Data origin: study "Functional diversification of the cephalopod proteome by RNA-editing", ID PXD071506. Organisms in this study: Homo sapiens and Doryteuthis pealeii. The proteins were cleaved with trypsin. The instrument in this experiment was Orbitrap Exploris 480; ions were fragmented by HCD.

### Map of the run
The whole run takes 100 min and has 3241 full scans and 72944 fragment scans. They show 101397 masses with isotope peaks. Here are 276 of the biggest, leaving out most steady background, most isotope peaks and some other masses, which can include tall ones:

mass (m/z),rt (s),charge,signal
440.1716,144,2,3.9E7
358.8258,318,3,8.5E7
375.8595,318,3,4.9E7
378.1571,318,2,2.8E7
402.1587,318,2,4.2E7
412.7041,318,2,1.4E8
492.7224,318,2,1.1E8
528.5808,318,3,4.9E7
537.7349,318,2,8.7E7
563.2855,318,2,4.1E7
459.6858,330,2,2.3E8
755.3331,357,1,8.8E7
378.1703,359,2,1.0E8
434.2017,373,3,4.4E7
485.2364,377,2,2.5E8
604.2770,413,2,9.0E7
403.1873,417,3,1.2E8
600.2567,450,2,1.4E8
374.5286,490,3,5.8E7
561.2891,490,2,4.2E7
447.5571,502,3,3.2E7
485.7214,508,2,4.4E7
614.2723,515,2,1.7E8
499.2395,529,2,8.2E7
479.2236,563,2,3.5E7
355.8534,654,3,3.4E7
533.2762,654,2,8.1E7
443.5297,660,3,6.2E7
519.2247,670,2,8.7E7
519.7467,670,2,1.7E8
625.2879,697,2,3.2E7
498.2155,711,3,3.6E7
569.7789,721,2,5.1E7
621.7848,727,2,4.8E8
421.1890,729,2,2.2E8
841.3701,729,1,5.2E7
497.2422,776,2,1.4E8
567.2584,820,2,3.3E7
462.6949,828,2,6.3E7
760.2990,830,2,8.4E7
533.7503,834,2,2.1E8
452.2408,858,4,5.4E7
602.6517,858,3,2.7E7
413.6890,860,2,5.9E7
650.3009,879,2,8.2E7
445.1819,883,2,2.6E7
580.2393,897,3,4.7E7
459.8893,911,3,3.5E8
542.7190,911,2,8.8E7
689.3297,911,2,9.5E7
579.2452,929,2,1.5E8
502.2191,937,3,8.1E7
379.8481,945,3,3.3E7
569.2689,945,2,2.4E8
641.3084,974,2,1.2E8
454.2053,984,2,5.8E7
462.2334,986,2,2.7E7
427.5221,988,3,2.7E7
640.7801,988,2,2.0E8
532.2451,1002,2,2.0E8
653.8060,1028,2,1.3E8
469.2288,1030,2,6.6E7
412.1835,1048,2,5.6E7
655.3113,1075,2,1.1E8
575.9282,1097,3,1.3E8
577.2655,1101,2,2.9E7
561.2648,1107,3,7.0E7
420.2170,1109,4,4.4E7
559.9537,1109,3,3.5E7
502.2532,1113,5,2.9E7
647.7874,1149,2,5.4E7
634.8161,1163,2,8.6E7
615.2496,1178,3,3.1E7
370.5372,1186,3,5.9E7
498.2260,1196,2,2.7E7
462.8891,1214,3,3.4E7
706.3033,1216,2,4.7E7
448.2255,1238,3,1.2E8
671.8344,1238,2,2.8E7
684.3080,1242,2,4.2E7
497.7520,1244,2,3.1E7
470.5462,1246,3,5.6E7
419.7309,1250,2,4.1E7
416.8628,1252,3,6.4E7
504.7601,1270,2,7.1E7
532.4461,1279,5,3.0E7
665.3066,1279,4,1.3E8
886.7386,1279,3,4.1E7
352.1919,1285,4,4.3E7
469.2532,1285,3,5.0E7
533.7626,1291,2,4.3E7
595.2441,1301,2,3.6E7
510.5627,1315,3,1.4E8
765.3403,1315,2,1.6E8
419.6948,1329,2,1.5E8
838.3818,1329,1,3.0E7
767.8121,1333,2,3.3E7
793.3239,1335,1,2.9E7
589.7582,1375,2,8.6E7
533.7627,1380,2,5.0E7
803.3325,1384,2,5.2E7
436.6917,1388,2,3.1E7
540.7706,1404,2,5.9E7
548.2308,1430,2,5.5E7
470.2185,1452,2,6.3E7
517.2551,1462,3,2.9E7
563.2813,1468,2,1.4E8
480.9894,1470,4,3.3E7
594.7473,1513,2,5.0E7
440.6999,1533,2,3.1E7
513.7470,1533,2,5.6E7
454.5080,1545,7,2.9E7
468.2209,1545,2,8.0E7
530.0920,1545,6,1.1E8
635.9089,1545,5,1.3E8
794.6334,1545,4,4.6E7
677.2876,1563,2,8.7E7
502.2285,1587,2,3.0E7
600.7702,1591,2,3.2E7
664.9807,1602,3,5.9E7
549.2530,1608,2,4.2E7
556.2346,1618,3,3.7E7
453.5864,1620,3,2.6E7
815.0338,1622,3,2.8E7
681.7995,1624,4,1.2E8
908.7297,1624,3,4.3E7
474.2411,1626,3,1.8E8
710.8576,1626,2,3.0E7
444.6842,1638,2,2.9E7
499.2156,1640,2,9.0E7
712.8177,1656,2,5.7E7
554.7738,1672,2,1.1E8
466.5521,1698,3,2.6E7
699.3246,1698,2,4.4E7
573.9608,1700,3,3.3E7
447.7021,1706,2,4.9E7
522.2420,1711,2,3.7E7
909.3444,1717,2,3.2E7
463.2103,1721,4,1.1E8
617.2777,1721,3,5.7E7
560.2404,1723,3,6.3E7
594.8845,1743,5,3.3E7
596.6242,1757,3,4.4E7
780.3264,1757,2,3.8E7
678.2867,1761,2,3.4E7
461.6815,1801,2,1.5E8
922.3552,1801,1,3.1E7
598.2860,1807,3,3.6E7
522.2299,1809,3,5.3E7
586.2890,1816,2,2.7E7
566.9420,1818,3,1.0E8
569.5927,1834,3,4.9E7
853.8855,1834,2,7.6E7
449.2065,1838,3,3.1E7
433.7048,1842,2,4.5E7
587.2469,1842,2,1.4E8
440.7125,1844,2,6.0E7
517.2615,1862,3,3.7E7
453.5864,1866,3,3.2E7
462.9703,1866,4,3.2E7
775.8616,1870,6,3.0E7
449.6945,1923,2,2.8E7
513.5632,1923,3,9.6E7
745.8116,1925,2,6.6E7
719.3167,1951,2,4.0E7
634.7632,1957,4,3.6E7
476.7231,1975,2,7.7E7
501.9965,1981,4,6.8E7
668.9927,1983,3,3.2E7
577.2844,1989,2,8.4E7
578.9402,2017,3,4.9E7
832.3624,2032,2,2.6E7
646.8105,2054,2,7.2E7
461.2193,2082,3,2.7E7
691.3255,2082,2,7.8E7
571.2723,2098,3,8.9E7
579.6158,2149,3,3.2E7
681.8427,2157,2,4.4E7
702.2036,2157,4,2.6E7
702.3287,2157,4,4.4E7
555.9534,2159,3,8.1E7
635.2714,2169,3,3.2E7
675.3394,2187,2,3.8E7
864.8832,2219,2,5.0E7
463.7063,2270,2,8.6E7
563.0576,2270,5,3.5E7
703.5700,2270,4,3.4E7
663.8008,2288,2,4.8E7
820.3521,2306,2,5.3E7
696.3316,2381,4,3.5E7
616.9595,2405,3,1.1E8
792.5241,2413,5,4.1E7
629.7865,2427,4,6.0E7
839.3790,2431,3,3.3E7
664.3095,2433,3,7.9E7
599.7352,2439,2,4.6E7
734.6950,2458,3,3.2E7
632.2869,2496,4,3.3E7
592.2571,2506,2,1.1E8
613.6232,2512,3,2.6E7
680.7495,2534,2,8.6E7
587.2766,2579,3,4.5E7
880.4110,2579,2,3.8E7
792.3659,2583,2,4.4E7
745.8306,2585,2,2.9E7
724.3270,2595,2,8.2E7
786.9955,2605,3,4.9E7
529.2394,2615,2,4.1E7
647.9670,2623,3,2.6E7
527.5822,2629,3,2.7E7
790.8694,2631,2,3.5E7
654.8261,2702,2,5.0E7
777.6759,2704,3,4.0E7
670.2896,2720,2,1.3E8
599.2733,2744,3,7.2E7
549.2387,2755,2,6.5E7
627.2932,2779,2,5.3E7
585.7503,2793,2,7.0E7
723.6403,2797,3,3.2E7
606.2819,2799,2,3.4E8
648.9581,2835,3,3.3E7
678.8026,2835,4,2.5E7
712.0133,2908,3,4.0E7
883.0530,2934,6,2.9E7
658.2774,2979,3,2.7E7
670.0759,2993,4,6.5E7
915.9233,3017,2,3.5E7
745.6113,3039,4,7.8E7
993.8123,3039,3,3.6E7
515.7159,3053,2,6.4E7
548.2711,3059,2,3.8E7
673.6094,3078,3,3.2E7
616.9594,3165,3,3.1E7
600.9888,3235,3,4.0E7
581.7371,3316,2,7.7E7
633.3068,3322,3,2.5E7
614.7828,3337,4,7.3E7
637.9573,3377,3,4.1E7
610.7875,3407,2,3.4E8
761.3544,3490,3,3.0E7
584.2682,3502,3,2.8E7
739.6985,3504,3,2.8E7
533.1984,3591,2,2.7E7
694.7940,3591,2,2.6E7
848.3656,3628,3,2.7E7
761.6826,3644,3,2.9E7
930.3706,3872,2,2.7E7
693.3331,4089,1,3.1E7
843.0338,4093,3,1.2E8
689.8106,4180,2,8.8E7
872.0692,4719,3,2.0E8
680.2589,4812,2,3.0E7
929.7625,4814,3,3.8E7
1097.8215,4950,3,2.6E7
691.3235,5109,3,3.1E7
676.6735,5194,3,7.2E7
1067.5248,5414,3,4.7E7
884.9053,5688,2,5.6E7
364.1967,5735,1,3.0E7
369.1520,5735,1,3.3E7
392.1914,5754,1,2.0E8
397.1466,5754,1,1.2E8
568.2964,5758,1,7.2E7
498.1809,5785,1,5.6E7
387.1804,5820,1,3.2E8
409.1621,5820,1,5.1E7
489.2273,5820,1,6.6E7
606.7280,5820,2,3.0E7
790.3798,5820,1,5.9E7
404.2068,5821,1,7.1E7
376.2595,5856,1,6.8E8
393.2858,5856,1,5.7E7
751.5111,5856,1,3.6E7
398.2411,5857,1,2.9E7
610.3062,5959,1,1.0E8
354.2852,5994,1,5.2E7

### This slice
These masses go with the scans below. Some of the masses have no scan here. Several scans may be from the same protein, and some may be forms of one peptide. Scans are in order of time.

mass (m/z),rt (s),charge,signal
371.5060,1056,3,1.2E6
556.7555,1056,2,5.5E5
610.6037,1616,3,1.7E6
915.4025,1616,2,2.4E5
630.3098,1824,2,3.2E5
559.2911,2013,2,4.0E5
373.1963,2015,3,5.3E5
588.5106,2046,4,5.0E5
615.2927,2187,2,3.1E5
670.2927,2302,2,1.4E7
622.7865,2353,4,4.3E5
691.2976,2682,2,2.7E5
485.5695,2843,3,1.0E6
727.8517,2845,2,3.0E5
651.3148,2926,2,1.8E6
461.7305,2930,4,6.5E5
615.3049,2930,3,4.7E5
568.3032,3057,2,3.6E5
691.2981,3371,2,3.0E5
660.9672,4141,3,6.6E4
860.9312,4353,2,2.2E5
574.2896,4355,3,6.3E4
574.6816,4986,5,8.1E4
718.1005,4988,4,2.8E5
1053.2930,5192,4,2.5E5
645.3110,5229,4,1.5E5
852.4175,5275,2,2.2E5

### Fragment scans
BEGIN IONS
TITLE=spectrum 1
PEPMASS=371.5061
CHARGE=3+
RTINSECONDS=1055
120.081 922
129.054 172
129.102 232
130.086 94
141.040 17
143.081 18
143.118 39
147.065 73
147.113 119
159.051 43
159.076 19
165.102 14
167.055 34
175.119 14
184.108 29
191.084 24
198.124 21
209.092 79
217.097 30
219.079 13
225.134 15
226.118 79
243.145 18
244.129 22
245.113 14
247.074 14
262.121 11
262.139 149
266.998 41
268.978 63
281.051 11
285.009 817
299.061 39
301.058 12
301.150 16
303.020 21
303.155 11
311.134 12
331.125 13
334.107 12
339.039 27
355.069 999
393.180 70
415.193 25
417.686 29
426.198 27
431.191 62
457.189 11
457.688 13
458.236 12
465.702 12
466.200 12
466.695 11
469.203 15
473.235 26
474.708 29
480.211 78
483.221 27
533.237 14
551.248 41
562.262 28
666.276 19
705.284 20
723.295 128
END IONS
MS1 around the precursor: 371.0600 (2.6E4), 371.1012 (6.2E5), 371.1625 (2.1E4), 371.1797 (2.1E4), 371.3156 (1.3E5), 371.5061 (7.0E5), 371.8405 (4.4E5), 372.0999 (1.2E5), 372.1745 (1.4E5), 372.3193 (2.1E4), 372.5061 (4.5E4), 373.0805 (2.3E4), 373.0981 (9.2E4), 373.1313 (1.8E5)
Top candidate: FNKGDASMDK
Conf.: high
Interpreted peaks: y1 at 147.113 | y2 at 262.139 | y3 at 393.180 | y4 at 480.211 | y5 at 551.248 | y6 at 666.276 | y7 at 723.295 | y9++ at 483.221 | b2 at 262.121 | b5 at 562.262 | y1-H2O at 129.102 | y1-NH3 at 130.086 | y2-H2O at 244.129 | y2-NH3 at 245.113 | y5-H2O at 533.237 | y7-H2O at 705.284 | y8-NH3++ at 417.686 | y9-NH3++ at 474.708 | internal KGD at 301.150 | internal GDAS at 331.125 | internal SMD at 334.107 | internal NKGD at 415.193 | imm. F at 120.081

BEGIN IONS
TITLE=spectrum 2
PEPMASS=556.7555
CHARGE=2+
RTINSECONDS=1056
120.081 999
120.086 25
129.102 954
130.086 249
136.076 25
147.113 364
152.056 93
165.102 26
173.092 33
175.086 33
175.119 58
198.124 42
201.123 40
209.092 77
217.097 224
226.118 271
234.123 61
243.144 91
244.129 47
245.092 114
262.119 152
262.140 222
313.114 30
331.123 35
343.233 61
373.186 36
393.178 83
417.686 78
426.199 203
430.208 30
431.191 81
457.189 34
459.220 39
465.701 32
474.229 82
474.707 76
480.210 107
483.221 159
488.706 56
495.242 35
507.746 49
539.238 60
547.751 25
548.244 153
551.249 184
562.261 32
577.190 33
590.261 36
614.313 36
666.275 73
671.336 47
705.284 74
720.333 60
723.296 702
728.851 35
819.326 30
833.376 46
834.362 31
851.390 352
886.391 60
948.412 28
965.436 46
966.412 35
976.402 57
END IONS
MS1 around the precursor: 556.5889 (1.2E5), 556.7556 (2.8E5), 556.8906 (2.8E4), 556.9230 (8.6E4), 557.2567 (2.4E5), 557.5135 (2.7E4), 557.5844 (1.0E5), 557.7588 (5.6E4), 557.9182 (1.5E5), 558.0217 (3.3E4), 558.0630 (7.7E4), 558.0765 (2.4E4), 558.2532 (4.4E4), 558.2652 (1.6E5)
Same neutral mass as scan 1, at another charge and at about the same time. The peaks in common include scan 1's y1, y2, y3, y4, y5, y6, y7 and y9++.
Top candidate: FNKGDASMDK
Conf.: high
Interpreted peaks: y1 at 147.113 | y2 at 262.140 | y3 at 393.178 | y4 at 480.210 | y5 at 551.249 | y6 at 666.275 | y7 at 723.296 | y8 at 851.390 | y8++ at 426.199 | y9 at 965.436 | y9++ at 483.221 | b2 at 262.119 | b5 at 562.261 | b7 at 720.333 | y1-H2O at 129.102 | y1-NH3 at 130.086 | y2-H2O at 244.129 | y7-H2O at 705.284 | y8-NH3 at 834.362 | y8-NH3++ at 417.686 | y9-NH3 at 948.412 | b2-NH3 at 245.092 | b3-NH3 at 373.186 | b4-NH3 at 430.208 | a2 at 234.123 | precursor-H2O++ at 547.751 | precursor-NH3++ at 548.244 | internal NK at 243.144 | internal GDAS at 331.123 | imm. F at 120.081

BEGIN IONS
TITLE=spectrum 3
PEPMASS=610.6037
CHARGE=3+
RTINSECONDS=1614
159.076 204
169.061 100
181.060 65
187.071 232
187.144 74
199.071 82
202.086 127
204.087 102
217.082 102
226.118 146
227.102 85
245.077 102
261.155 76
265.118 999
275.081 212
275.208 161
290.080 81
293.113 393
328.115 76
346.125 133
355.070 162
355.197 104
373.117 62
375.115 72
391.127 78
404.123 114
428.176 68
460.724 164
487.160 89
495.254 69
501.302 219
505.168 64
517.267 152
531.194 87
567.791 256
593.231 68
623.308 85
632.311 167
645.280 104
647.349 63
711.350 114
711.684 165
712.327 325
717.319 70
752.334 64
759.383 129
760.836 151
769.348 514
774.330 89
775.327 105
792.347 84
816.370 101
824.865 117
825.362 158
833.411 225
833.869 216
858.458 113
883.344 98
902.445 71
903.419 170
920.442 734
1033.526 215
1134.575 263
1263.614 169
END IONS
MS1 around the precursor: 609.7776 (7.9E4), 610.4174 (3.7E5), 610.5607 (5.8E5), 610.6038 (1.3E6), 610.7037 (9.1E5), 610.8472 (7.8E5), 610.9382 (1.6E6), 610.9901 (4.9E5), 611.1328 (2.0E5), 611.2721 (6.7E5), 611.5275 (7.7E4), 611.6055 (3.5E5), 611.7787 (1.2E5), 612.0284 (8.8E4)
Top candidate: YENC[Carbamidomethyl]ETISGERETNK
Conf.: high
Interpreted peaks: y2 at 261.155 | y5 at 647.349 | y7 at 833.411 | y8 at 920.442 | y8++ at 460.724 | y9 at 1033.526 | y9++ at 517.267 | y10 at 1134.575 | y10++ at 567.791 | y11 at 1263.614 | y11++ at 632.311 | y12++ at 712.327 | y13++ at 769.348 | y14++ at 833.869 | b2 at 293.113 | y8-NH3 at 903.419 | y11-H2O++ at 623.308 | y13-NH3++ at 760.836 | y14-H2O++ at 824.865 | y14-NH3++ at 825.362 | a2 at 265.118 | internal GE-CO at 159.076 | internal GE-H2O at 169.061 | internal GE at 187.071 | internal NC[Carbamidomethyl] at 275.081 | internal C[Carbamidomethyl]E at 290.080 | internal C[Carbamidomethyl]ET-H2O at 373.117 | internal C[Carbamidomethyl]ET at 391.127 | internal ENC[Carbamidomethyl] at 404.123 | internal NC[Carbamidomethyl]ET at 505.168

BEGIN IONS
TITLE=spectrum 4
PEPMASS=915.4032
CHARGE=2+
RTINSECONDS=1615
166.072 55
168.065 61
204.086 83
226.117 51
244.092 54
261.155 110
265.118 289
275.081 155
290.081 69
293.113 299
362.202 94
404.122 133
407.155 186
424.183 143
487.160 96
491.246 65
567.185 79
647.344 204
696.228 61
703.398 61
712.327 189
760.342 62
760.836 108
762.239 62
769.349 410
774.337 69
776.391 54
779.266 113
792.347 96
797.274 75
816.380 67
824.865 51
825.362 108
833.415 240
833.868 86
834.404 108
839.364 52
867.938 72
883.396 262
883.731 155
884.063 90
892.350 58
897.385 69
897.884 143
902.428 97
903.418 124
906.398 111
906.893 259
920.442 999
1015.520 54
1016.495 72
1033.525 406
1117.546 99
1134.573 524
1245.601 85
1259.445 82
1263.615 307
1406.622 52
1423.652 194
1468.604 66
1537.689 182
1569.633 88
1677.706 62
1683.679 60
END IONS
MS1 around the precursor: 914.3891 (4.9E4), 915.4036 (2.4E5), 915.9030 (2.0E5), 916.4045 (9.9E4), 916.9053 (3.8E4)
The same neutral mass as scan 3, in a different charge state and at about the same time. Recurring here: that scan's y7, y8, y9, y10, y11, y12++, y13++ and y14++.
Top candidate: YENC[Carbamidomethyl]ETISGERETNK
Conf.: high
Interpreted peaks: y2 at 261.155 | y3 at 362.202 | y4 at 491.246 | y5 at 647.344 | y6 at 776.391 | y7 at 833.415 | y8 at 920.442 | y9 at 1033.525 | y10 at 1134.573 | y11 at 1263.615 | y12 at 1423.652 | y12++ at 712.327 | y13 at 1537.689 | y13++ at 769.349 | y14++ at 833.868 | b2 at 293.113 | b3 at 407.155 | b4 at 567.185 | b5 at 696.228 | b6 at 797.274 | b12 at 1468.604 | b13 at 1569.633 | b14 at 1683.679 | y7-NH3 at 816.380 | y8-H2O at 902.428 | y8-NH3 at 903.418 | y9-H2O at 1015.520 | y9-NH3 at 1016.495 | y10-NH3 at 1117.546 | y11-H2O at 1245.601 | y12-NH3 at 1406.622 | y13-H2O++ at 760.342 | y13-NH3++ at 760.836 | y14-H2O++ at 824.865 | y14-NH3++ at 825.362 | b6-H2O at 779.266 | b7-H2O at 892.350 | a2 at 265.118 | precursor-H2O++ at 906.398 | precursor-NH3++ at 906.893 | internal EN at 244.092 | internal NC[Carbamidomethyl] at 275.081 | internal C[Carbamidomethyl]E at 290.081 | internal ENC[Carbamidomethyl] at 404.122

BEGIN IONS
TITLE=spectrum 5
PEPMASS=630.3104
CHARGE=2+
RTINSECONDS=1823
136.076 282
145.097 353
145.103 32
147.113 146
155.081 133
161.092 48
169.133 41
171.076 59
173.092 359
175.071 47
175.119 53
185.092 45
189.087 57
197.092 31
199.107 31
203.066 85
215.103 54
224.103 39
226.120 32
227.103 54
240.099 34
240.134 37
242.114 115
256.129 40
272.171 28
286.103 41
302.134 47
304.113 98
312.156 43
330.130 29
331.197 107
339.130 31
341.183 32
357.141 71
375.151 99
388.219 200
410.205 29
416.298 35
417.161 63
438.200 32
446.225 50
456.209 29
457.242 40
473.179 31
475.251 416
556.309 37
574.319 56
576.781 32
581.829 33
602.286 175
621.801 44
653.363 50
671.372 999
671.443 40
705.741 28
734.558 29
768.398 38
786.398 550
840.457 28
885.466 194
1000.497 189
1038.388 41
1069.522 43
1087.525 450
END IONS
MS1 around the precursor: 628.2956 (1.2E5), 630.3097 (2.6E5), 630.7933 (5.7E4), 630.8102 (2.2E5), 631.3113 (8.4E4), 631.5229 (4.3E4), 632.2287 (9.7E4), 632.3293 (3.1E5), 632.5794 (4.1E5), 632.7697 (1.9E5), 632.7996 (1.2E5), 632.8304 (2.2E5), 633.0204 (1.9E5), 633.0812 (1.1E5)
Top candidate: ATSDVDPVSGPSK
Conf.: high
Interpreted peaks: y1 at 147.113 | y3 at 331.197 | y4 at 388.219 | y5 at 475.251 | y6 at 574.319 | y7 at 671.372 | y8 at 786.398 | y9 at 885.466 | y10 at 1000.497 | y11 at 1087.525 | b2 at 173.092 | b4 at 375.151 | y5-H2O at 457.242 | y6-H2O at 556.309 | y7-H2O at 653.363 | y11-H2O at 1069.522 | b2-H2O at 155.081 | b3-H2O at 242.114 | b4-H2O at 357.141 | b5-H2O at 456.209 | a2 at 145.097 | precursor-NH3++ at 621.801 | internal TS-CO at 161.092 | internal TS-H2O at 171.076 | internal SD-CO at 175.071 | internal PS at 185.092 | internal TS at 189.087 | internal SD at 203.066 | internal DV at 215.103 | internal TSD-H2O at 286.103 | internal SDV at 302.134 | internal TSD at 304.113 | internal VDP at 312.156 | internal DVD at 330.130 | internal PVSG at 341.183 | internal SDVD at 417.161

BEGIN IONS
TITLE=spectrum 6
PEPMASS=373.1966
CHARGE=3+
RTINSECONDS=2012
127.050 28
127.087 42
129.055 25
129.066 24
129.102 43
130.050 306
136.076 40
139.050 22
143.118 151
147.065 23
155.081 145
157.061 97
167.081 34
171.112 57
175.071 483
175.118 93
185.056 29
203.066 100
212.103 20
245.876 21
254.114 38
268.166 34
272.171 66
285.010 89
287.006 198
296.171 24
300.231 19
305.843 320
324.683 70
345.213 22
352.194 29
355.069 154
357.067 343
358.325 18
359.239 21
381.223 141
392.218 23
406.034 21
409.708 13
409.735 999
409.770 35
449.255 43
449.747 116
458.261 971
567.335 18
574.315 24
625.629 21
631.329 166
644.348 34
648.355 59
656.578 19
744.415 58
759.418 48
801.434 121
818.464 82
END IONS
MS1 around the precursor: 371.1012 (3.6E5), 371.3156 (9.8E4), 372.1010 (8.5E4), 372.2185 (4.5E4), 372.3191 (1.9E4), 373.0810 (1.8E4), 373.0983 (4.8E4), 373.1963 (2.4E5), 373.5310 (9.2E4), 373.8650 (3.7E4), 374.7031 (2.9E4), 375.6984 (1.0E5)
Top candidate: DSPGLGYRPR
Conf.: high
Interpreted peaks: y1 at 175.118 | y2 at 272.171 | y4++ at 296.171 | y5 at 648.355 | y5++ at 324.683 | y6++ at 381.223 | y7 at 818.464 | y7++ at 409.735 | y8++ at 458.261 | y8+++ at 305.843 | b2 at 203.066 | y4-NH3 at 574.315 | y5-NH3 at 631.329 | y6-NH3 at 744.415 | y7-NH3 at 801.434 | y8-NH3++ at 449.747 | b2-H2O at 185.056 | a2 at 175.071 | internal PG-CO at 127.087 | internal GL-CO at 143.118 | internal PG at 155.081 | internal GL at 171.112 | internal PGL at 268.166 | internal PGLGYR at 644.348 | imm. Y at 136.076

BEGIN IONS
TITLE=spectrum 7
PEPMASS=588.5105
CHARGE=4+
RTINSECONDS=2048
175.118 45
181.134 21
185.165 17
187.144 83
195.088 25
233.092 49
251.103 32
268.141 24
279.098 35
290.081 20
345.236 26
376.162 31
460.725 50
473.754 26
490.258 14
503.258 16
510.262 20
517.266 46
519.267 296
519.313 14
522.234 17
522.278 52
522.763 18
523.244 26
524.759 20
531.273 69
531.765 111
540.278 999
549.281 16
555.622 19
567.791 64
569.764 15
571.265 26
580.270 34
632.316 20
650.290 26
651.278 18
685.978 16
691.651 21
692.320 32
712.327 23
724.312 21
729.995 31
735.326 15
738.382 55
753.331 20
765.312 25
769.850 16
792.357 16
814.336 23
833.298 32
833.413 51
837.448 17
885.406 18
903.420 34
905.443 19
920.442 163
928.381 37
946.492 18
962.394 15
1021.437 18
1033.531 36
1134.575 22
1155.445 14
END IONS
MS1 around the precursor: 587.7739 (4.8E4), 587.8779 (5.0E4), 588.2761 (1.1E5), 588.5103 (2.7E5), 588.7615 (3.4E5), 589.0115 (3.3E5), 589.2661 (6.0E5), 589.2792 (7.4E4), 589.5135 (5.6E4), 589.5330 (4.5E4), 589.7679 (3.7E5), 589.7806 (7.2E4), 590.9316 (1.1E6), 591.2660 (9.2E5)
Relative to scan 4, the neutral mass is about 521.22 Da heavier. The peaks in common include that scan's y7, y8, y9, y10 and y12++. Shifted by that mass: that scan's b2 to 814.336 (b6 here), b3 to 928.381 (b7 here).
Top candidate: YDSRYENC[Carbamidomethyl]ETISGERETNK
Conf.: high
Interpreted peaks: y7 at 833.413 | y8 at 920.442 | y8++ at 460.725 | y9 at 1033.531 | y9++ at 517.266 | y10 at 1134.575 | y10++ at 567.791 | y11++ at 632.316 | y12++ at 712.327 | y17+++ at 691.651 | y18+++ at 729.995 | b2 at 279.098 | b4 at 522.234 | b6 at 814.336 | b7 at 928.381 | y8-NH3 at 903.420 | a2 at 251.103

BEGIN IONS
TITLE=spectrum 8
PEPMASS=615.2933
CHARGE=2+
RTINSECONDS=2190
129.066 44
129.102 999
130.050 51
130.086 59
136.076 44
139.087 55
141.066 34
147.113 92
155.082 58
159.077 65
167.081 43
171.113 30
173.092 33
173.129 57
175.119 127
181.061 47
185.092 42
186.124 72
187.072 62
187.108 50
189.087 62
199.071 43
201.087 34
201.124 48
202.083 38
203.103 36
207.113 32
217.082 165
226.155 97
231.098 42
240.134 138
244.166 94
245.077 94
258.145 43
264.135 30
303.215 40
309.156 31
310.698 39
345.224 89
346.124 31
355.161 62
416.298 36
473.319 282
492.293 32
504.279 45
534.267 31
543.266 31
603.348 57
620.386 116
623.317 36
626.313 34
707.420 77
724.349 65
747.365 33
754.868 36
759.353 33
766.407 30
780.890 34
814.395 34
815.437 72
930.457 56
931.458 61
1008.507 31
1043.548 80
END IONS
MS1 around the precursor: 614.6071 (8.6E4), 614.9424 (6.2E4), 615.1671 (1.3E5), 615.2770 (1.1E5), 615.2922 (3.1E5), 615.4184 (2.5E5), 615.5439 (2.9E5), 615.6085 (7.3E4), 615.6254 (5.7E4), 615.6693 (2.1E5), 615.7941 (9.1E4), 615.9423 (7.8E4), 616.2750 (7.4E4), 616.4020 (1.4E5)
Top candidate: not identified

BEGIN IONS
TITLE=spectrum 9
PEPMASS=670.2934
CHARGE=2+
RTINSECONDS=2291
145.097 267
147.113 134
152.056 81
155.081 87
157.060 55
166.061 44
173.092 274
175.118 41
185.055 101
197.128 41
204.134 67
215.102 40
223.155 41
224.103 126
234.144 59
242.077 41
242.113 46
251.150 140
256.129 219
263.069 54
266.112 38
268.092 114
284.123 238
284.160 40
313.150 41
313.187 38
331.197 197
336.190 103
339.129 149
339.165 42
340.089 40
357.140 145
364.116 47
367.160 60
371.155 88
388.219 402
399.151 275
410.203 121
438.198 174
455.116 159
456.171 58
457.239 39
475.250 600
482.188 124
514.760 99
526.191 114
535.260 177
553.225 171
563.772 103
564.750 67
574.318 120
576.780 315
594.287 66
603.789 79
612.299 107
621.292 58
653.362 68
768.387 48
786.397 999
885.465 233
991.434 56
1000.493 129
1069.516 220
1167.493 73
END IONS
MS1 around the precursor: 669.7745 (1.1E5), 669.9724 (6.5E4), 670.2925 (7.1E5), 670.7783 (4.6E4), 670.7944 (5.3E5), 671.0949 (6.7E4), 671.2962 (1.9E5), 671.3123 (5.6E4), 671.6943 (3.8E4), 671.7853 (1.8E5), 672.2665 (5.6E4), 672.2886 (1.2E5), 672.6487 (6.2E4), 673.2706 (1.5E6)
Relative to scan 5, the neutral mass is about 79.97 Da heavier. Shared peaks include scan 5's y1, y3, y4, y5, y6, y8, y9 and y10. Moved by the same mass: that scan's b4 to 455.116, y11 to 1167.493.
Top candidate: ATS[Phospho]DVDPVSGPSK
Conf.: high
Interpreted peaks: y1 at 147.113 | y2 at 234.144 | y3 at 331.197 | y4 at 388.219 | y5 at 475.250 | y6 at 574.318 | y7++ at 336.190 | y8 at 786.397 | y9 at 885.465 | y10 at 1000.493 | y11 at 1167.493 | b2 at 173.092 | b3 at 340.089 | b4 at 455.116 | y3-H2O at 313.187 | y5-H2O at 457.239 | y7-H2O at 653.362 | y8-H2O at 768.387 | y11-H3PO4 at 1069.516 | y11-H3PO4++ at 535.260 | b2-H2O at 155.081 | b3-H3PO4 at 242.113 | b4-H3PO4 at 357.140 | a2 at 145.097 | internal PV at 197.128 | internal DV at 215.102 | internal PVS at 284.160

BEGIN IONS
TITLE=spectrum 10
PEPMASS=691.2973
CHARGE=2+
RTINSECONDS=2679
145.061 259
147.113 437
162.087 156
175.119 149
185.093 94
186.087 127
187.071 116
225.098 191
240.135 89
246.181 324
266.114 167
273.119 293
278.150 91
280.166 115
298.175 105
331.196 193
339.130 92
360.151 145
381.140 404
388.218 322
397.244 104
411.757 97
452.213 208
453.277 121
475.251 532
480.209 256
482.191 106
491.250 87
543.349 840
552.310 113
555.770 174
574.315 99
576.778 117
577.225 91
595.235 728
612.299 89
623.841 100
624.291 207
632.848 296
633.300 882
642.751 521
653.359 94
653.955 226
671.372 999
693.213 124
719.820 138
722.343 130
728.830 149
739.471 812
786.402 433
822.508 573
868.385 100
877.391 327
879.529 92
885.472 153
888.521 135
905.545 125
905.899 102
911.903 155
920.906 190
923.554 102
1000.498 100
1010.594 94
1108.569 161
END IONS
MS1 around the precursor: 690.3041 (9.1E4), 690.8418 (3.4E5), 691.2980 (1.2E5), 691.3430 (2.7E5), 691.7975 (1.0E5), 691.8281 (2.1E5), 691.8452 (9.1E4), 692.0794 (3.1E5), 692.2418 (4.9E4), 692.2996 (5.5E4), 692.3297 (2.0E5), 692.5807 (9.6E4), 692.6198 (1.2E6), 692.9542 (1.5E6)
Against scan 9, the neutral mass is about 42.01 Da heavier. The peaks in common include scan 9's y1, y3, y4, y5, y6, y8, y9 and y10.
Top candidate: [Acetyl]-ATS[Phospho]DVDPVSGPSK
Conf.: low
Also possible: [Acetyl]-AT[Phospho]SDVDPVSGPSK (low)
The fragments leave the site open.
Interpreted peaks for the first candidate: y1 at 147.113 | y3 at 331.196 | y4 at 388.218 | y5 at 475.251 | y6 at 574.315 | y7 at 671.372 | y8 at 786.402 | y9 at 885.472 | y10 at 1000.498 | y7-H2O at 653.359 | b6-H2O at 693.213

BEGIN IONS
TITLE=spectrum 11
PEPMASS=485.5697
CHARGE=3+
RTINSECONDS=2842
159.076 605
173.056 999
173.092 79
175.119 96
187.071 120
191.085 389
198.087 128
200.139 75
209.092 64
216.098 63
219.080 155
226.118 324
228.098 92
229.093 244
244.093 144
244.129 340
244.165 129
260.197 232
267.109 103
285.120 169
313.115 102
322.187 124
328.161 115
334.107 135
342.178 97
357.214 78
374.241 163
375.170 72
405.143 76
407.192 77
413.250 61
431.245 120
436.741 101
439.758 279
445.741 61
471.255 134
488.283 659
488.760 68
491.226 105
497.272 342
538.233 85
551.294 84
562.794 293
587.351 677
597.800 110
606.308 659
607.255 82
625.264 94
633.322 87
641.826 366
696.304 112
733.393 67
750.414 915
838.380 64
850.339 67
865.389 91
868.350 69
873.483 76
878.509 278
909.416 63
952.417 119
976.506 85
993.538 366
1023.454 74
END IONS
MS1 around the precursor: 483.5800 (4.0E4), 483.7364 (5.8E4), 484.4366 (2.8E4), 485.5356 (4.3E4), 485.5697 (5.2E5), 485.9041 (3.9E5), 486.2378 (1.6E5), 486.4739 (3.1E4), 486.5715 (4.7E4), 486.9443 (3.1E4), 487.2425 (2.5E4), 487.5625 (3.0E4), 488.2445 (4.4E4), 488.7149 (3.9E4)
Top candidate: GDASMDKYVNNIK
Conf.: high
Interpreted peaks: y2 at 260.197 | y3 at 374.241 | y4 at 488.283 | y5 at 587.351 | y6 at 750.414 | y7 at 878.509 | y7++ at 439.758 | y8 at 993.538 | y8++ at 497.272 | y9++ at 562.794 | y10++ at 606.308 | y11++ at 641.826 | b2 at 173.056 | b3 at 244.093 | b8 at 868.350 | y3-NH3 at 357.214 | y4-NH3 at 471.255 | y6-NH3 at 733.393 | y7-NH3++ at 431.245 | y8-NH3 at 976.506 | y8-NH3++ at 488.760 | y10-NH3++ at 597.800 | b4-H2O at 313.115 | b8-H2O at 850.339 | a3 at 216.098 | internal AS at 159.076 | internal DA at 187.071 | internal SM-CO at 191.085 | internal SM at 219.080 | internal NN at 229.093 | internal DK at 244.129 | internal VNN at 328.161 | internal SMD at 334.107 | internal NNI at 342.178 | internal MDK at 375.170 | internal DASM at 405.143 | internal DKY at 407.192 | internal YVNN at 491.226 | internal MDKY at 538.233

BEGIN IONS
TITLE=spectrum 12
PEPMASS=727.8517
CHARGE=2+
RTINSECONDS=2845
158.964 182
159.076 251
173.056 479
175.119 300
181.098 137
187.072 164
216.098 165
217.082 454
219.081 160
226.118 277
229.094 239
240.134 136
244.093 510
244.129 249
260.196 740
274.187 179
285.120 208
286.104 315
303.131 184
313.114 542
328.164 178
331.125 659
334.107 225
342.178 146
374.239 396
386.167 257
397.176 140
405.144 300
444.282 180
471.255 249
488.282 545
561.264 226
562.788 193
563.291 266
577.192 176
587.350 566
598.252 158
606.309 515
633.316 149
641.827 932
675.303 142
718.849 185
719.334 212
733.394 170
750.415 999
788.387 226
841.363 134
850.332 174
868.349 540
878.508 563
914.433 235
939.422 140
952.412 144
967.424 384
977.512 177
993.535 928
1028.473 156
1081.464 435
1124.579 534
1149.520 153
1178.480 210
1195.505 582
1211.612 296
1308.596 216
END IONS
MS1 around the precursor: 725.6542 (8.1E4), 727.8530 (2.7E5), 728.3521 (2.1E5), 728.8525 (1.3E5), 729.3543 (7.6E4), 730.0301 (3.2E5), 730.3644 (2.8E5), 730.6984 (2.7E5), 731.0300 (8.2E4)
The same neutral mass as scan 11, in a different charge state and at about the same time. Recurring here: scan 11's y4, y5, y6, y7, y8, y9++, y10++ and y11++.
Top candidate: GDASMDKYVNNIK
Conf.: high
Interpreted peaks: y2 at 260.196 | y3 at 374.239 | y4 at 488.282 | y5 at 587.350 | y6 at 750.415 | y7 at 878.508 | y8 at 993.535 | y9 at 1124.579 | y9++ at 562.788 | y10 at 1211.612 | y10++ at 606.309 | y11++ at 641.827 | b2 at 173.056 | b3 at 244.093 | b4 at 331.125 | b6 at 577.192 | b8 at 868.349 | b9 at 967.424 | b10 at 1081.464 | b11 at 1195.505 | b11++ at 598.252 | b12 at 1308.596 | y4-NH3 at 471.255 | y6-NH3 at 733.394 | y11-NH3++ at 633.316 | b4-H2O at 313.114 | b8-H2O at 850.332 | b11-NH3 at 1178.480 | a3 at 216.098 | a4 at 303.131 | a9 at 939.422 | precursor-H2O++ at 718.849 | precursor-NH3++ at 719.334 | internal AS at 159.076 | internal DA at 187.072 | internal SM at 219.081 | internal NN at 229.094 | internal DK at 244.129 | internal VNN at 328.164 | internal SMD at 334.107 | internal NNI at 342.178 | internal DASM at 405.144 | y9++ iso1 at 563.291

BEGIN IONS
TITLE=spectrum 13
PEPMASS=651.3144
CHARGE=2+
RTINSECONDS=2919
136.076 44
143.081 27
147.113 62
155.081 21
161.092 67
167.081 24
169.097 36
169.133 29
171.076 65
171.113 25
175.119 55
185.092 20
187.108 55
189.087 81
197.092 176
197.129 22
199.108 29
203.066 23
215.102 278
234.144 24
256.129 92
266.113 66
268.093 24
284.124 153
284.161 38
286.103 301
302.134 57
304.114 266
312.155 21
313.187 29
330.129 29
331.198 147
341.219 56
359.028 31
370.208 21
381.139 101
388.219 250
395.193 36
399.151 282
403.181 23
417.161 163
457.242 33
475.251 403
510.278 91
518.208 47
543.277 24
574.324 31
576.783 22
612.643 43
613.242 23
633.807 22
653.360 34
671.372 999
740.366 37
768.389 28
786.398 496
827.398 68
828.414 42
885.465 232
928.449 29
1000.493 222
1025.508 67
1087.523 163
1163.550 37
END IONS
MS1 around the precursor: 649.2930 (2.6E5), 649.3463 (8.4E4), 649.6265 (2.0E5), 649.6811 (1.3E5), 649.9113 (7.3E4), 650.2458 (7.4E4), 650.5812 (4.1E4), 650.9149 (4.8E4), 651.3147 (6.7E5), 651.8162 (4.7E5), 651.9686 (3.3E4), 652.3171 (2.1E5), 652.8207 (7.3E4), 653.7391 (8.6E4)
Compared with scan 5, the neutral mass is about 42.01 Da heavier. Recurring here: scan 5's y4, y5, y6, y7, y8, y9, y10 and y11. Moved by the same mass: scan 5's b2 to 215.102, b4 to 417.161.
Top candidate: [Acetyl]-ATSDVDPVSGPSK
Conf.: high
Interpreted peaks: y1 at 147.113 | y2 at 234.144 | y3 at 331.198 | y4 at 388.219 | y5 at 475.251 | y6 at 574.324 | y7 at 671.372 | y8 at 786.398 | y9 at 885.465 | y10 at 1000.493 | y11 at 1087.523 | b2 at 215.102 | b3 at 302.134 | b4 at 417.161 | y3-H2O at 313.187 | y4-H2O at 370.208 | y5-H2O at 457.242 | y7-H2O at 653.360 | y8-H2O at 768.389 | b2-H2O at 197.092 | b3-H2O at 284.124 | b4-H2O at 399.151 | b6-H2O at 613.242 | a2 at 187.108 | internal GP at 155.081 | internal TS-CO at 161.092 | internal PS-H2O at 167.081 | internal PV-CO at 169.133 | internal TS-H2O at 171.076 | internal PS at 185.092 | internal TS at 189.087 | internal PV at 197.129 | internal SD at 203.066 | internal PVS at 284.161 | internal TSD-H2O at 286.103 | internal TSD at 304.114 | internal VDP at 312.155 | internal DVD at 330.129 | internal TSDV at 403.181

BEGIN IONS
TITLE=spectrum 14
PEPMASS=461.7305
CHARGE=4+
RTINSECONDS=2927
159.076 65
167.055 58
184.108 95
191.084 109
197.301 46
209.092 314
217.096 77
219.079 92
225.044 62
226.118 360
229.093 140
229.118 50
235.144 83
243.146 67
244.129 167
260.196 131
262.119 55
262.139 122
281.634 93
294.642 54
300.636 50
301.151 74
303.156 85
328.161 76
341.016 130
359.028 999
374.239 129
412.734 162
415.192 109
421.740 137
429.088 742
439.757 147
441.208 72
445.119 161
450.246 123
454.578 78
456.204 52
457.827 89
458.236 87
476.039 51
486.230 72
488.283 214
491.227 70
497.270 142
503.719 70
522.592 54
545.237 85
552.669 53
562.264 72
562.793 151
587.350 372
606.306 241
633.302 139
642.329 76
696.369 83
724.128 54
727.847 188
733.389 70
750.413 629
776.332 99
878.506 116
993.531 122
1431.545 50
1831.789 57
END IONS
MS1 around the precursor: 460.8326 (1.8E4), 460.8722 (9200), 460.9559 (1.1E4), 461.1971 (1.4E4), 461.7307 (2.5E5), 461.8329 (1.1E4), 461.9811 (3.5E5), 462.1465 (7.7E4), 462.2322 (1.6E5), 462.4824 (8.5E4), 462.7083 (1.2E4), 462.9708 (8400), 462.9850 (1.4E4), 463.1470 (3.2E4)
Against scan 12, the neutral mass is about 389.20 Da heavier. Recurring here: that scan's y3, y4, y5, y6, y7, y8, y9++ and y10++. Shifted by that mass: that scan's b2 to 562.264 (b5 here), b3 to 633.302 (b6 here).
Top candidate: FNKGDASMDKYVNNIK
Conf.: high
Interpreted peaks: y2 at 260.196 | y3 at 374.239 | y4 at 488.283 | y5 at 587.350 | y6 at 750.413 | y7 at 878.506 | y7++ at 439.757 | y8 at 993.531 | y8++ at 497.270 | y9++ at 562.793 | y10++ at 606.306 | y13++ at 727.847 | b2 at 262.119 | b5 at 562.264 | b5++ at 281.634 | b6 at 633.302 | y6-NH3 at 733.389 | b5-NH3 at 545.237 | internal KGD at 301.151 | internal VNN at 328.161 | internal NKGD at 415.192 | internal YVNN at 491.227

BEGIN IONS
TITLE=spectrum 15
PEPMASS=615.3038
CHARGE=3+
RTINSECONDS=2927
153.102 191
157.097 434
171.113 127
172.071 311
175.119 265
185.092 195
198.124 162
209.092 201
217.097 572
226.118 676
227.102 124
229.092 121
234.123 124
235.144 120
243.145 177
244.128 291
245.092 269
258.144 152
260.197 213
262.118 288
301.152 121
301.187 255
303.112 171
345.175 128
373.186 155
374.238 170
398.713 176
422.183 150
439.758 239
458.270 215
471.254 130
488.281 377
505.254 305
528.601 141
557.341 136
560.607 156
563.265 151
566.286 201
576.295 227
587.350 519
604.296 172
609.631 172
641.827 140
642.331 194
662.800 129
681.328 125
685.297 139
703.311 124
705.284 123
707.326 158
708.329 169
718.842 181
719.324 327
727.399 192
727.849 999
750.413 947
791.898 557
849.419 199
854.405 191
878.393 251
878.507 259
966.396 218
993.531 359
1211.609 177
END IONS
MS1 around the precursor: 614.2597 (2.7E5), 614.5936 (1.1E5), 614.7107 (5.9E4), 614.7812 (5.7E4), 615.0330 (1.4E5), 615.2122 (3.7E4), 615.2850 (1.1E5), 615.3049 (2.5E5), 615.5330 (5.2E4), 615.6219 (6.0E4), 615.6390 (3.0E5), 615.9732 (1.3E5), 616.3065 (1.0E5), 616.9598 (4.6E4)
The same neutral mass as scan 14, in a different charge state and at about the same time. Recurring here: scan 14's y3, y4, y5, y6, y7, y7++, y8 and y13++.
Top candidate: FNKGDASMDKYVNNIK
Conf.: high
Interpreted peaks: y2 at 260.197 | y3 at 374.238 | y4 at 488.281 | y5 at 587.350 | y6 at 750.413 | y7 at 878.507 | y7++ at 439.758 | y8 at 993.531 | y10 at 1211.609 | y11++ at 641.827 | y13++ at 727.849 | y14++ at 791.898 | b2 at 262.118 | b9 at 966.396 | y4-NH3 at 471.254 | y13-H2O++ at 718.842 | b2-NH3 at 245.092 | b3-NH3 at 373.186 | a2 at 234.123 | precursor-NH3+++ at 609.631 | internal NN at 229.092 | internal NK at 243.145 | internal DK at 244.128 | internal KGD at 301.152 | y11++ iso1 at 642.331

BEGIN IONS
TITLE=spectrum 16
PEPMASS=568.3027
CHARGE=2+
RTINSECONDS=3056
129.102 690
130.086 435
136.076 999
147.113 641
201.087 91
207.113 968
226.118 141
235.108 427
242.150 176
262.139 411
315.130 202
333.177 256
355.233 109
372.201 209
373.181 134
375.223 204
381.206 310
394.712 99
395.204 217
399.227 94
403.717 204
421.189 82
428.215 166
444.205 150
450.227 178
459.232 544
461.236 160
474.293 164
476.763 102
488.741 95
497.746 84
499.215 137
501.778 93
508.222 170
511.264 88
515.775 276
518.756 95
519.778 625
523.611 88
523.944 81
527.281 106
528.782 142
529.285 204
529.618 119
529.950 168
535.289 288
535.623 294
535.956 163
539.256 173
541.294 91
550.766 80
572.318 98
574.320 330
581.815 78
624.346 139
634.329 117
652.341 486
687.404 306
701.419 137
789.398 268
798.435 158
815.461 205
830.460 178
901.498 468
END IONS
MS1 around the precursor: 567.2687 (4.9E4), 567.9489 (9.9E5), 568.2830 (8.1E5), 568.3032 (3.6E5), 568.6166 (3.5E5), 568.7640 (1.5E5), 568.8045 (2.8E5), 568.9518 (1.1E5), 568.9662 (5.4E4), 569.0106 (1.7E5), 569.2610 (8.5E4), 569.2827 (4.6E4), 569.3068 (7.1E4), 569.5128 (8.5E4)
Top candidate: AYAENIVIDK
Conf.: high
Interpreted peaks: y1 at 147.113 | y2 at 262.139 | y3 at 375.223 | y4 at 474.293 | y6 at 701.419 | y7 at 830.460 | y8 at 901.498 | b2 at 235.108 | y1-H2O at 129.102 | y1-NH3 at 130.086 | a2 at 207.113 | internal AEN at 315.130 | internal AENI at 428.215 | imm. Y at 136.076

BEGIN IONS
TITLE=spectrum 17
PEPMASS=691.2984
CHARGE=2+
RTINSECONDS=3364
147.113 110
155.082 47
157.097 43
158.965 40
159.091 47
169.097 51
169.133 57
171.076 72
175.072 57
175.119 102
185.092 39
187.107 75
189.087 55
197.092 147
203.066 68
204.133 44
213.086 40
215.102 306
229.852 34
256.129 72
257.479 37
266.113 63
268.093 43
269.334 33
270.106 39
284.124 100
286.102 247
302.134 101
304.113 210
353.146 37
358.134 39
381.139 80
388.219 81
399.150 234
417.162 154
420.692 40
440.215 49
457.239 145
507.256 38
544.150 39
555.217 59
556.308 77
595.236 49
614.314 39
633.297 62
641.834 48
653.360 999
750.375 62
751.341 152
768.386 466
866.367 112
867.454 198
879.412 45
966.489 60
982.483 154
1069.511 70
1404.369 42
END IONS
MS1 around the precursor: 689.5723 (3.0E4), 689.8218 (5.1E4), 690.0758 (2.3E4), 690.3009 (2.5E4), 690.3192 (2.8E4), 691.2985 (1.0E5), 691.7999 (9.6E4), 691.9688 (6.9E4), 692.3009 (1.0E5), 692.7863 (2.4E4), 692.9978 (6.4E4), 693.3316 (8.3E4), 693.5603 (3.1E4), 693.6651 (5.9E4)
Relative to scan 9, the neutral mass is about 42.01 Da heavier. The peaks in common include that scan's y1 and y4. Shifted by that mass: that scan's b2 to 215.102.
Top candidate: [Acetyl]-ATSDVDPVS[Phospho]GPSK
Conf.: fairly high
Also possible: [Acetyl]-ATSDVDPVSGPS[Phospho]K (very low)
The fragments leave the site open.
Interpreted peaks for the first candidate: y1 at 147.113 | y4 at 388.219 | y5 at 555.217 | y7 at 751.341 | y8 at 866.367 | b2 at 215.102 | b3 at 302.134 | b4 at 417.162 | y5-H3PO4 at 457.239 | y6-H3PO4 at 556.308 | y7-H3PO4 at 653.360 | y8-H3PO4 at 768.386 | y9-H3PO4 at 867.454 | y10-H3PO4 at 982.483 | y11-H3PO4 at 1069.511 | b2-H2O at 197.092 | b3-H2O at 284.124 | b4-H2O at 399.150 | a2 at 187.107 | internal GP at 155.082 | internal PS-CO at 157.097 | internal TS-H2O at 171.076 | internal SD-CO at 175.072 | internal PS at 185.092 | internal TS at 189.087 | internal SD at 203.066 | internal DP at 213.086 | internal TSD-H2O at 286.102 | internal TSD at 304.113

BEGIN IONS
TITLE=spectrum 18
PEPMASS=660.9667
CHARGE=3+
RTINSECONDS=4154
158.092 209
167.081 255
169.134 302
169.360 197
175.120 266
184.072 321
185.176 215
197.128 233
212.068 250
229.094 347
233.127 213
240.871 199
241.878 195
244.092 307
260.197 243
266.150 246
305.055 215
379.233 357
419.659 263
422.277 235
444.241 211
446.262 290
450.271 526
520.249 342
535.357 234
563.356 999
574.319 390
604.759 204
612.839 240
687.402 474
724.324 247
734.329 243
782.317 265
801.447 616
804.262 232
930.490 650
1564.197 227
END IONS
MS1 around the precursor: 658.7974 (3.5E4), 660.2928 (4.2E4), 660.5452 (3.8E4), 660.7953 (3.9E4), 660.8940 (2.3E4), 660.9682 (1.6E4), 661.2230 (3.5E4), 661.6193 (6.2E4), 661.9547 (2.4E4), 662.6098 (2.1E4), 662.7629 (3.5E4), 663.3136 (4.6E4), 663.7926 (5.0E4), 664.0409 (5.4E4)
Top candidate: not identified

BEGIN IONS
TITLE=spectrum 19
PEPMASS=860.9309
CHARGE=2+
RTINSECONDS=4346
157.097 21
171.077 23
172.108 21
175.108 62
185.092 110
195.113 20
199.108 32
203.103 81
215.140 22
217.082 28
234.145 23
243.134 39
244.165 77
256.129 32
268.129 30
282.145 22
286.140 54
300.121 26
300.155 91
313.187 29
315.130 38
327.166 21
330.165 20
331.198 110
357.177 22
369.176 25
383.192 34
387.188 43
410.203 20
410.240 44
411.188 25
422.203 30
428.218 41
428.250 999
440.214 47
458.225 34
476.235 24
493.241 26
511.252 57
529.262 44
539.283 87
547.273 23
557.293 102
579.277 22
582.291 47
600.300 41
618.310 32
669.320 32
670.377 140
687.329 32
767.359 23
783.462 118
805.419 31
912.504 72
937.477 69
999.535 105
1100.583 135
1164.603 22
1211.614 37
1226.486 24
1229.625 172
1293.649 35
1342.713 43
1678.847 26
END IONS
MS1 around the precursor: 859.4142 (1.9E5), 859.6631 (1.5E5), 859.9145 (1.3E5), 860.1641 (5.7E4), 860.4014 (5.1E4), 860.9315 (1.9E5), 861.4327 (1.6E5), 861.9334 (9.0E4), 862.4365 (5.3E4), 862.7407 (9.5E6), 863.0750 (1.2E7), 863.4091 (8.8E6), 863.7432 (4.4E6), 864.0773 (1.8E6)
Top candidate: QADIENLGPVNYYPK
Conf.: fairly high
Interpreted peaks: y2 at 244.165 | y8 at 937.477 | y10 at 1164.603 | y11 at 1293.649 | b3 at 315.130 | b4 at 428.218 | b4-H2O at 410.203 | b4-NH3 at 411.188 | b7-NH3 at 767.359 | a2 at 172.108

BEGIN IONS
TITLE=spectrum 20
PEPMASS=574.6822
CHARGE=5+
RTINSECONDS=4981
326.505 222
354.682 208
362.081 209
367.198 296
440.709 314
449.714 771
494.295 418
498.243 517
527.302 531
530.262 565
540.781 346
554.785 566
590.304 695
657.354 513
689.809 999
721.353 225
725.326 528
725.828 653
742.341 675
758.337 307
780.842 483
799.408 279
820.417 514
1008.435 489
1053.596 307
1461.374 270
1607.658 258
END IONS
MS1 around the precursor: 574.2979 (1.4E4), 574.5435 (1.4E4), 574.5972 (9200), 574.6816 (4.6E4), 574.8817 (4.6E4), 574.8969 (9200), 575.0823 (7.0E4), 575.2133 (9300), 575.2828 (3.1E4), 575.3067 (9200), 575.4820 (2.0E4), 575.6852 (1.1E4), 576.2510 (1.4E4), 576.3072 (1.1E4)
Top candidate: HKPC[Carbamidomethyl]LFDPLALQAPC[Carbamidomethyl]LHEPDYGYK
Conf.: fairly high
Interpreted peaks: y3 at 367.198 | y4 at 530.262 | y6 at 742.341 | y8 at 1008.435 | y11++ at 689.809 | y12++ at 725.326 | b7++ at 449.714 | b8++ at 498.243 | b9++ at 554.785 | b10++ at 590.304 | y13-NH3++ at 780.842 | b7-H2O++ at 440.709 | y12++ iso1 at 725.828

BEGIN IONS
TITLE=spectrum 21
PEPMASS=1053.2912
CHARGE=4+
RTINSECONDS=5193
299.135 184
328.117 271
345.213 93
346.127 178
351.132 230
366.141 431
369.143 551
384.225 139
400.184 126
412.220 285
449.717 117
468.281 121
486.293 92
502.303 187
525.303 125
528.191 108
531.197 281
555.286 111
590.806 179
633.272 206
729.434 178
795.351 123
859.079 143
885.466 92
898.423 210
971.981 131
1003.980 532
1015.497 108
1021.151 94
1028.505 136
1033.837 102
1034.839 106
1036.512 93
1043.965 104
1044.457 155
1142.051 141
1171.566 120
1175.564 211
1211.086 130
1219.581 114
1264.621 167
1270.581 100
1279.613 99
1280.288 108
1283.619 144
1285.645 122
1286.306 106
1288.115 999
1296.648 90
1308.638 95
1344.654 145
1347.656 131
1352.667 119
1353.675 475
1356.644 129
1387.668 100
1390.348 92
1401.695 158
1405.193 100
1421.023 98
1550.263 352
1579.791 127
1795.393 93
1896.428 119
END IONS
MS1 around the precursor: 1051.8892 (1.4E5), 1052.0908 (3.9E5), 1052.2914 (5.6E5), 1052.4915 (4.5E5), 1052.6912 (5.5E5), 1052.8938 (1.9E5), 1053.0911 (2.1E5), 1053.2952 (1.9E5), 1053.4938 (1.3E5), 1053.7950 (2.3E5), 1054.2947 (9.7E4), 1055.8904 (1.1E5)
Top candidate: unidentified

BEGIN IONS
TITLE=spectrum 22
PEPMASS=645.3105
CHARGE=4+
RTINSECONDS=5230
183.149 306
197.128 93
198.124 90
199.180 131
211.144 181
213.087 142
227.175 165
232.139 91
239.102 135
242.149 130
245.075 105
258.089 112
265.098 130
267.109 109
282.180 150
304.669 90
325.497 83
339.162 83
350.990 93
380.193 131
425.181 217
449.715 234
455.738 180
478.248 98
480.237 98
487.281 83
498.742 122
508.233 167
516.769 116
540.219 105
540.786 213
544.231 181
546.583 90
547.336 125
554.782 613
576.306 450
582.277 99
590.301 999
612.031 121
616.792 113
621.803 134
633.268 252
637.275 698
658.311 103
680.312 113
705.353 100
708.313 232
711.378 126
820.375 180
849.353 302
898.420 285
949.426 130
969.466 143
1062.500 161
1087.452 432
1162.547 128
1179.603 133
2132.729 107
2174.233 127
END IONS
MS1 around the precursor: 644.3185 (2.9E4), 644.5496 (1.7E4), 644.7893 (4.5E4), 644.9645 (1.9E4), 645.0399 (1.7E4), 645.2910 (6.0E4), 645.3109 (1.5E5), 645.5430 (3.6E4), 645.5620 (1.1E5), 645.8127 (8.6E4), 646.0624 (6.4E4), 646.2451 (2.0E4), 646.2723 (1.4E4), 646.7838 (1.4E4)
Against scan 20, this peptide measures about 291.16 Da lighter. The peaks in common include that scan's b7++, b9++ and b10++. Shifted by that mass, divided by the ion's charge: that scan's y4 to 239.102 (y2 here), y11++ to 544.231 (y9++ here).
Top candidate: HKPC[Carbamidomethyl]LFDPLALQAPC[Carbamidomethyl]LHEPDYG
Conf.: low
Interpreted peaks: y2 at 239.102 | y9 at 1087.452 | y9++ at 544.231 | b7 at 898.420 | b7++ at 449.715 | b9++ at 554.782 | b10 at 1179.603 | b10++ at 590.301 | internal PLA at 282.180 | internal LHE at 380.193 | internal PC[Carbamidomethyl]LH at 508.233 | internal C[Carbamidomethyl]LHE at 540.219 | internal PC[Carbamidomethyl]LFD at 633.268 | internal PC[Carbamidomethyl]LHE at 637.275

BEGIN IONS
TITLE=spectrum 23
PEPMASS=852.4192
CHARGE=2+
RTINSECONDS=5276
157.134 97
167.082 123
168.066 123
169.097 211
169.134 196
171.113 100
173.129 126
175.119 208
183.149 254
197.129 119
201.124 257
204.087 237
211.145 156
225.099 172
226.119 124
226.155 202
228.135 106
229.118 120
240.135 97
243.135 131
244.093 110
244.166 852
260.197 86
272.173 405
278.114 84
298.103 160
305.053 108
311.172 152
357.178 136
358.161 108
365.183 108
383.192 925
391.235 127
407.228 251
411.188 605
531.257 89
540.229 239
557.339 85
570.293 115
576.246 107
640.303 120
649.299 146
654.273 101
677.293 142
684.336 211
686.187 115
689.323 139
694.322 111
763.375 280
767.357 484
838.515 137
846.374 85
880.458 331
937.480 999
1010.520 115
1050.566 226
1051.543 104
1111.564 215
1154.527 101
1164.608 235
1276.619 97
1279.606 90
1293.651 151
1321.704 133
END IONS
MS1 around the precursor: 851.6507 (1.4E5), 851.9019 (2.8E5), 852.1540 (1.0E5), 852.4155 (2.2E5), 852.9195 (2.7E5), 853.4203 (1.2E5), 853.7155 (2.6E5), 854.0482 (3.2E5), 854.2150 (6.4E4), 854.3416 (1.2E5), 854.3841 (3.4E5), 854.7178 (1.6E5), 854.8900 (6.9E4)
Against scan 19, this peptide measures about 17.02 Da lighter. Shared peaks include scan 19's y2, y8, y10 and y11. Moved by the same mass: that scan's b3 to 298.103, b4 to 411.188.
Top candidate: [Gln->pyro-Glu]-QADIENLGPVNYYPK
Conf.: high
Interpreted peaks: y2 at 244.166 | y3 at 407.228 | y4 at 570.293 | y5 at 684.336 | y7 at 880.458 | y8 at 937.480 | y9 at 1050.566 | y10 at 1164.608 | y11 at 1293.651 | b3 at 298.103 | b4 at 411.188 | b5 at 540.229 | b6 at 654.273 | b7 at 767.357 | y2-H2O at 226.155 | y11-NH3 at 1276.619 | b12-H2O at 1279.606 | a4 at 383.192 | internal PVN at 311.172 | internal IEN at 357.178 | internal DIE at 358.161

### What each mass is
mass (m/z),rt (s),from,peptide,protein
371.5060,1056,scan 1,FNKGDASMDK,Na+/K+ ATPase beta subunit (A4LAB0)
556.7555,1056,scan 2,FNKGDASMDK,Na+/K+ ATPase beta subunit (A4LAB0)
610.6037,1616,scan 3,YENC[Carbamidomethyl]ETISGERETNK,Na+/K+ ATPase beta subunit (A4LAB0)
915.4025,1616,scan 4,YENC[Carbamidomethyl]ETISGERETNK,Na+/K+ ATPase beta subunit (A4LAB0)
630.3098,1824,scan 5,ATSDVDPVSGPSK,Na+/K+ ATPase beta subunit (A4LAB0)
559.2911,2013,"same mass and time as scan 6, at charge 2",DSPGLGYRPR,Na+/K+ ATPase beta subunit (A4LAB0)
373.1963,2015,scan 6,DSPGLGYRPR,Na+/K+ ATPase beta subunit (A4LAB0)
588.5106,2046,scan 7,YDSRYENC[Carbamidomethyl]ETISGERETNK,Na+/K+ ATPase beta subunit (A4LAB0)
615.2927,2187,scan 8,unassigned,-
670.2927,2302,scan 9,ATS[Phospho]DVDPVSGPSK,Na+/K+ ATPase beta subunit (A4LAB0)
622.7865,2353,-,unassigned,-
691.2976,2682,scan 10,[Acetyl]-ATS[Phospho]DVDPVSGPSK (site uncertain),Na+/K+ ATPase beta subunit (A4LAB0)
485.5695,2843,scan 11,GDASMDKYVNNIK,Na+/K+ ATPase beta subunit (A4LAB0)
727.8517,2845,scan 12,GDASMDKYVNNIK,Na+/K+ ATPase beta subunit (A4LAB0)
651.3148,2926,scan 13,[Acetyl]-ATSDVDPVSGPSK,Na+/K+ ATPase beta subunit (A4LAB0)
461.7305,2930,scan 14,FNKGDASMDKYVNNIK,Na+/K+ ATPase beta subunit (A4LAB0)
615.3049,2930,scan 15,FNKGDASMDKYVNNIK,Na+/K+ ATPase beta subunit (A4LAB0)
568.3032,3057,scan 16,AYAENIVIDK,Na+/K+ ATPase beta subunit (A4LAB0)
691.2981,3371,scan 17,[Acetyl]-ATSDVDPVS[Phospho]GPSK (site uncertain),Na+/K+ ATPase beta subunit (A4LAB0)
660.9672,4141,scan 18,unassigned,-
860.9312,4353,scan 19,QADIENLGPVNYYPK,Na+/K+ ATPase beta subunit (A4LAB0)
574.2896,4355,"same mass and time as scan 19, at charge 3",QADIENLGPVNYYPK,Na+/K+ ATPase beta subunit (A4LAB0)
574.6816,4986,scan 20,HKPC[Carbamidomethyl]LFDPLALQAPC[Carbamidomethyl]LHEPDYGYK,Na+/K+ ATPase beta subunit (A4LAB0)
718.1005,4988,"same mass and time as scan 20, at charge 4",HKPC[Carbamidomethyl]LFDPLALQAPC[Carbamidomethyl]LHEPDYGYK,Na+/K+ ATPase beta subunit (A4LAB0)
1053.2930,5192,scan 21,unassigned,-
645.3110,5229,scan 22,HKPC[Carbamidomethyl]LFDPLALQAPC[Carbamidomethyl]LHEPDYG (uncertain),"Na+/K+ ATPase beta subunit (A4LAB0), if the peptide is right"
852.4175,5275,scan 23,[Gln->pyro-Glu]-QADIENLGPVNYYPK,Na+/K+ ATPase beta subunit (A4LAB0)

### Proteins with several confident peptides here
- Scans 1, 2, 3, 4, 5, 6, 7, 9, 10, 11, 12, 13, 14, 15, 16, 17, 19, 20 and 23: 10 peptides of Na+/K+ ATPase beta subunit (A4LAB0, Doryteuthis pealeii). These scans cover residues 2-14, 89-98, 108-123, 134-176, 224-238 and 278-287 of its 301 residues. Scan 22 may belong here too.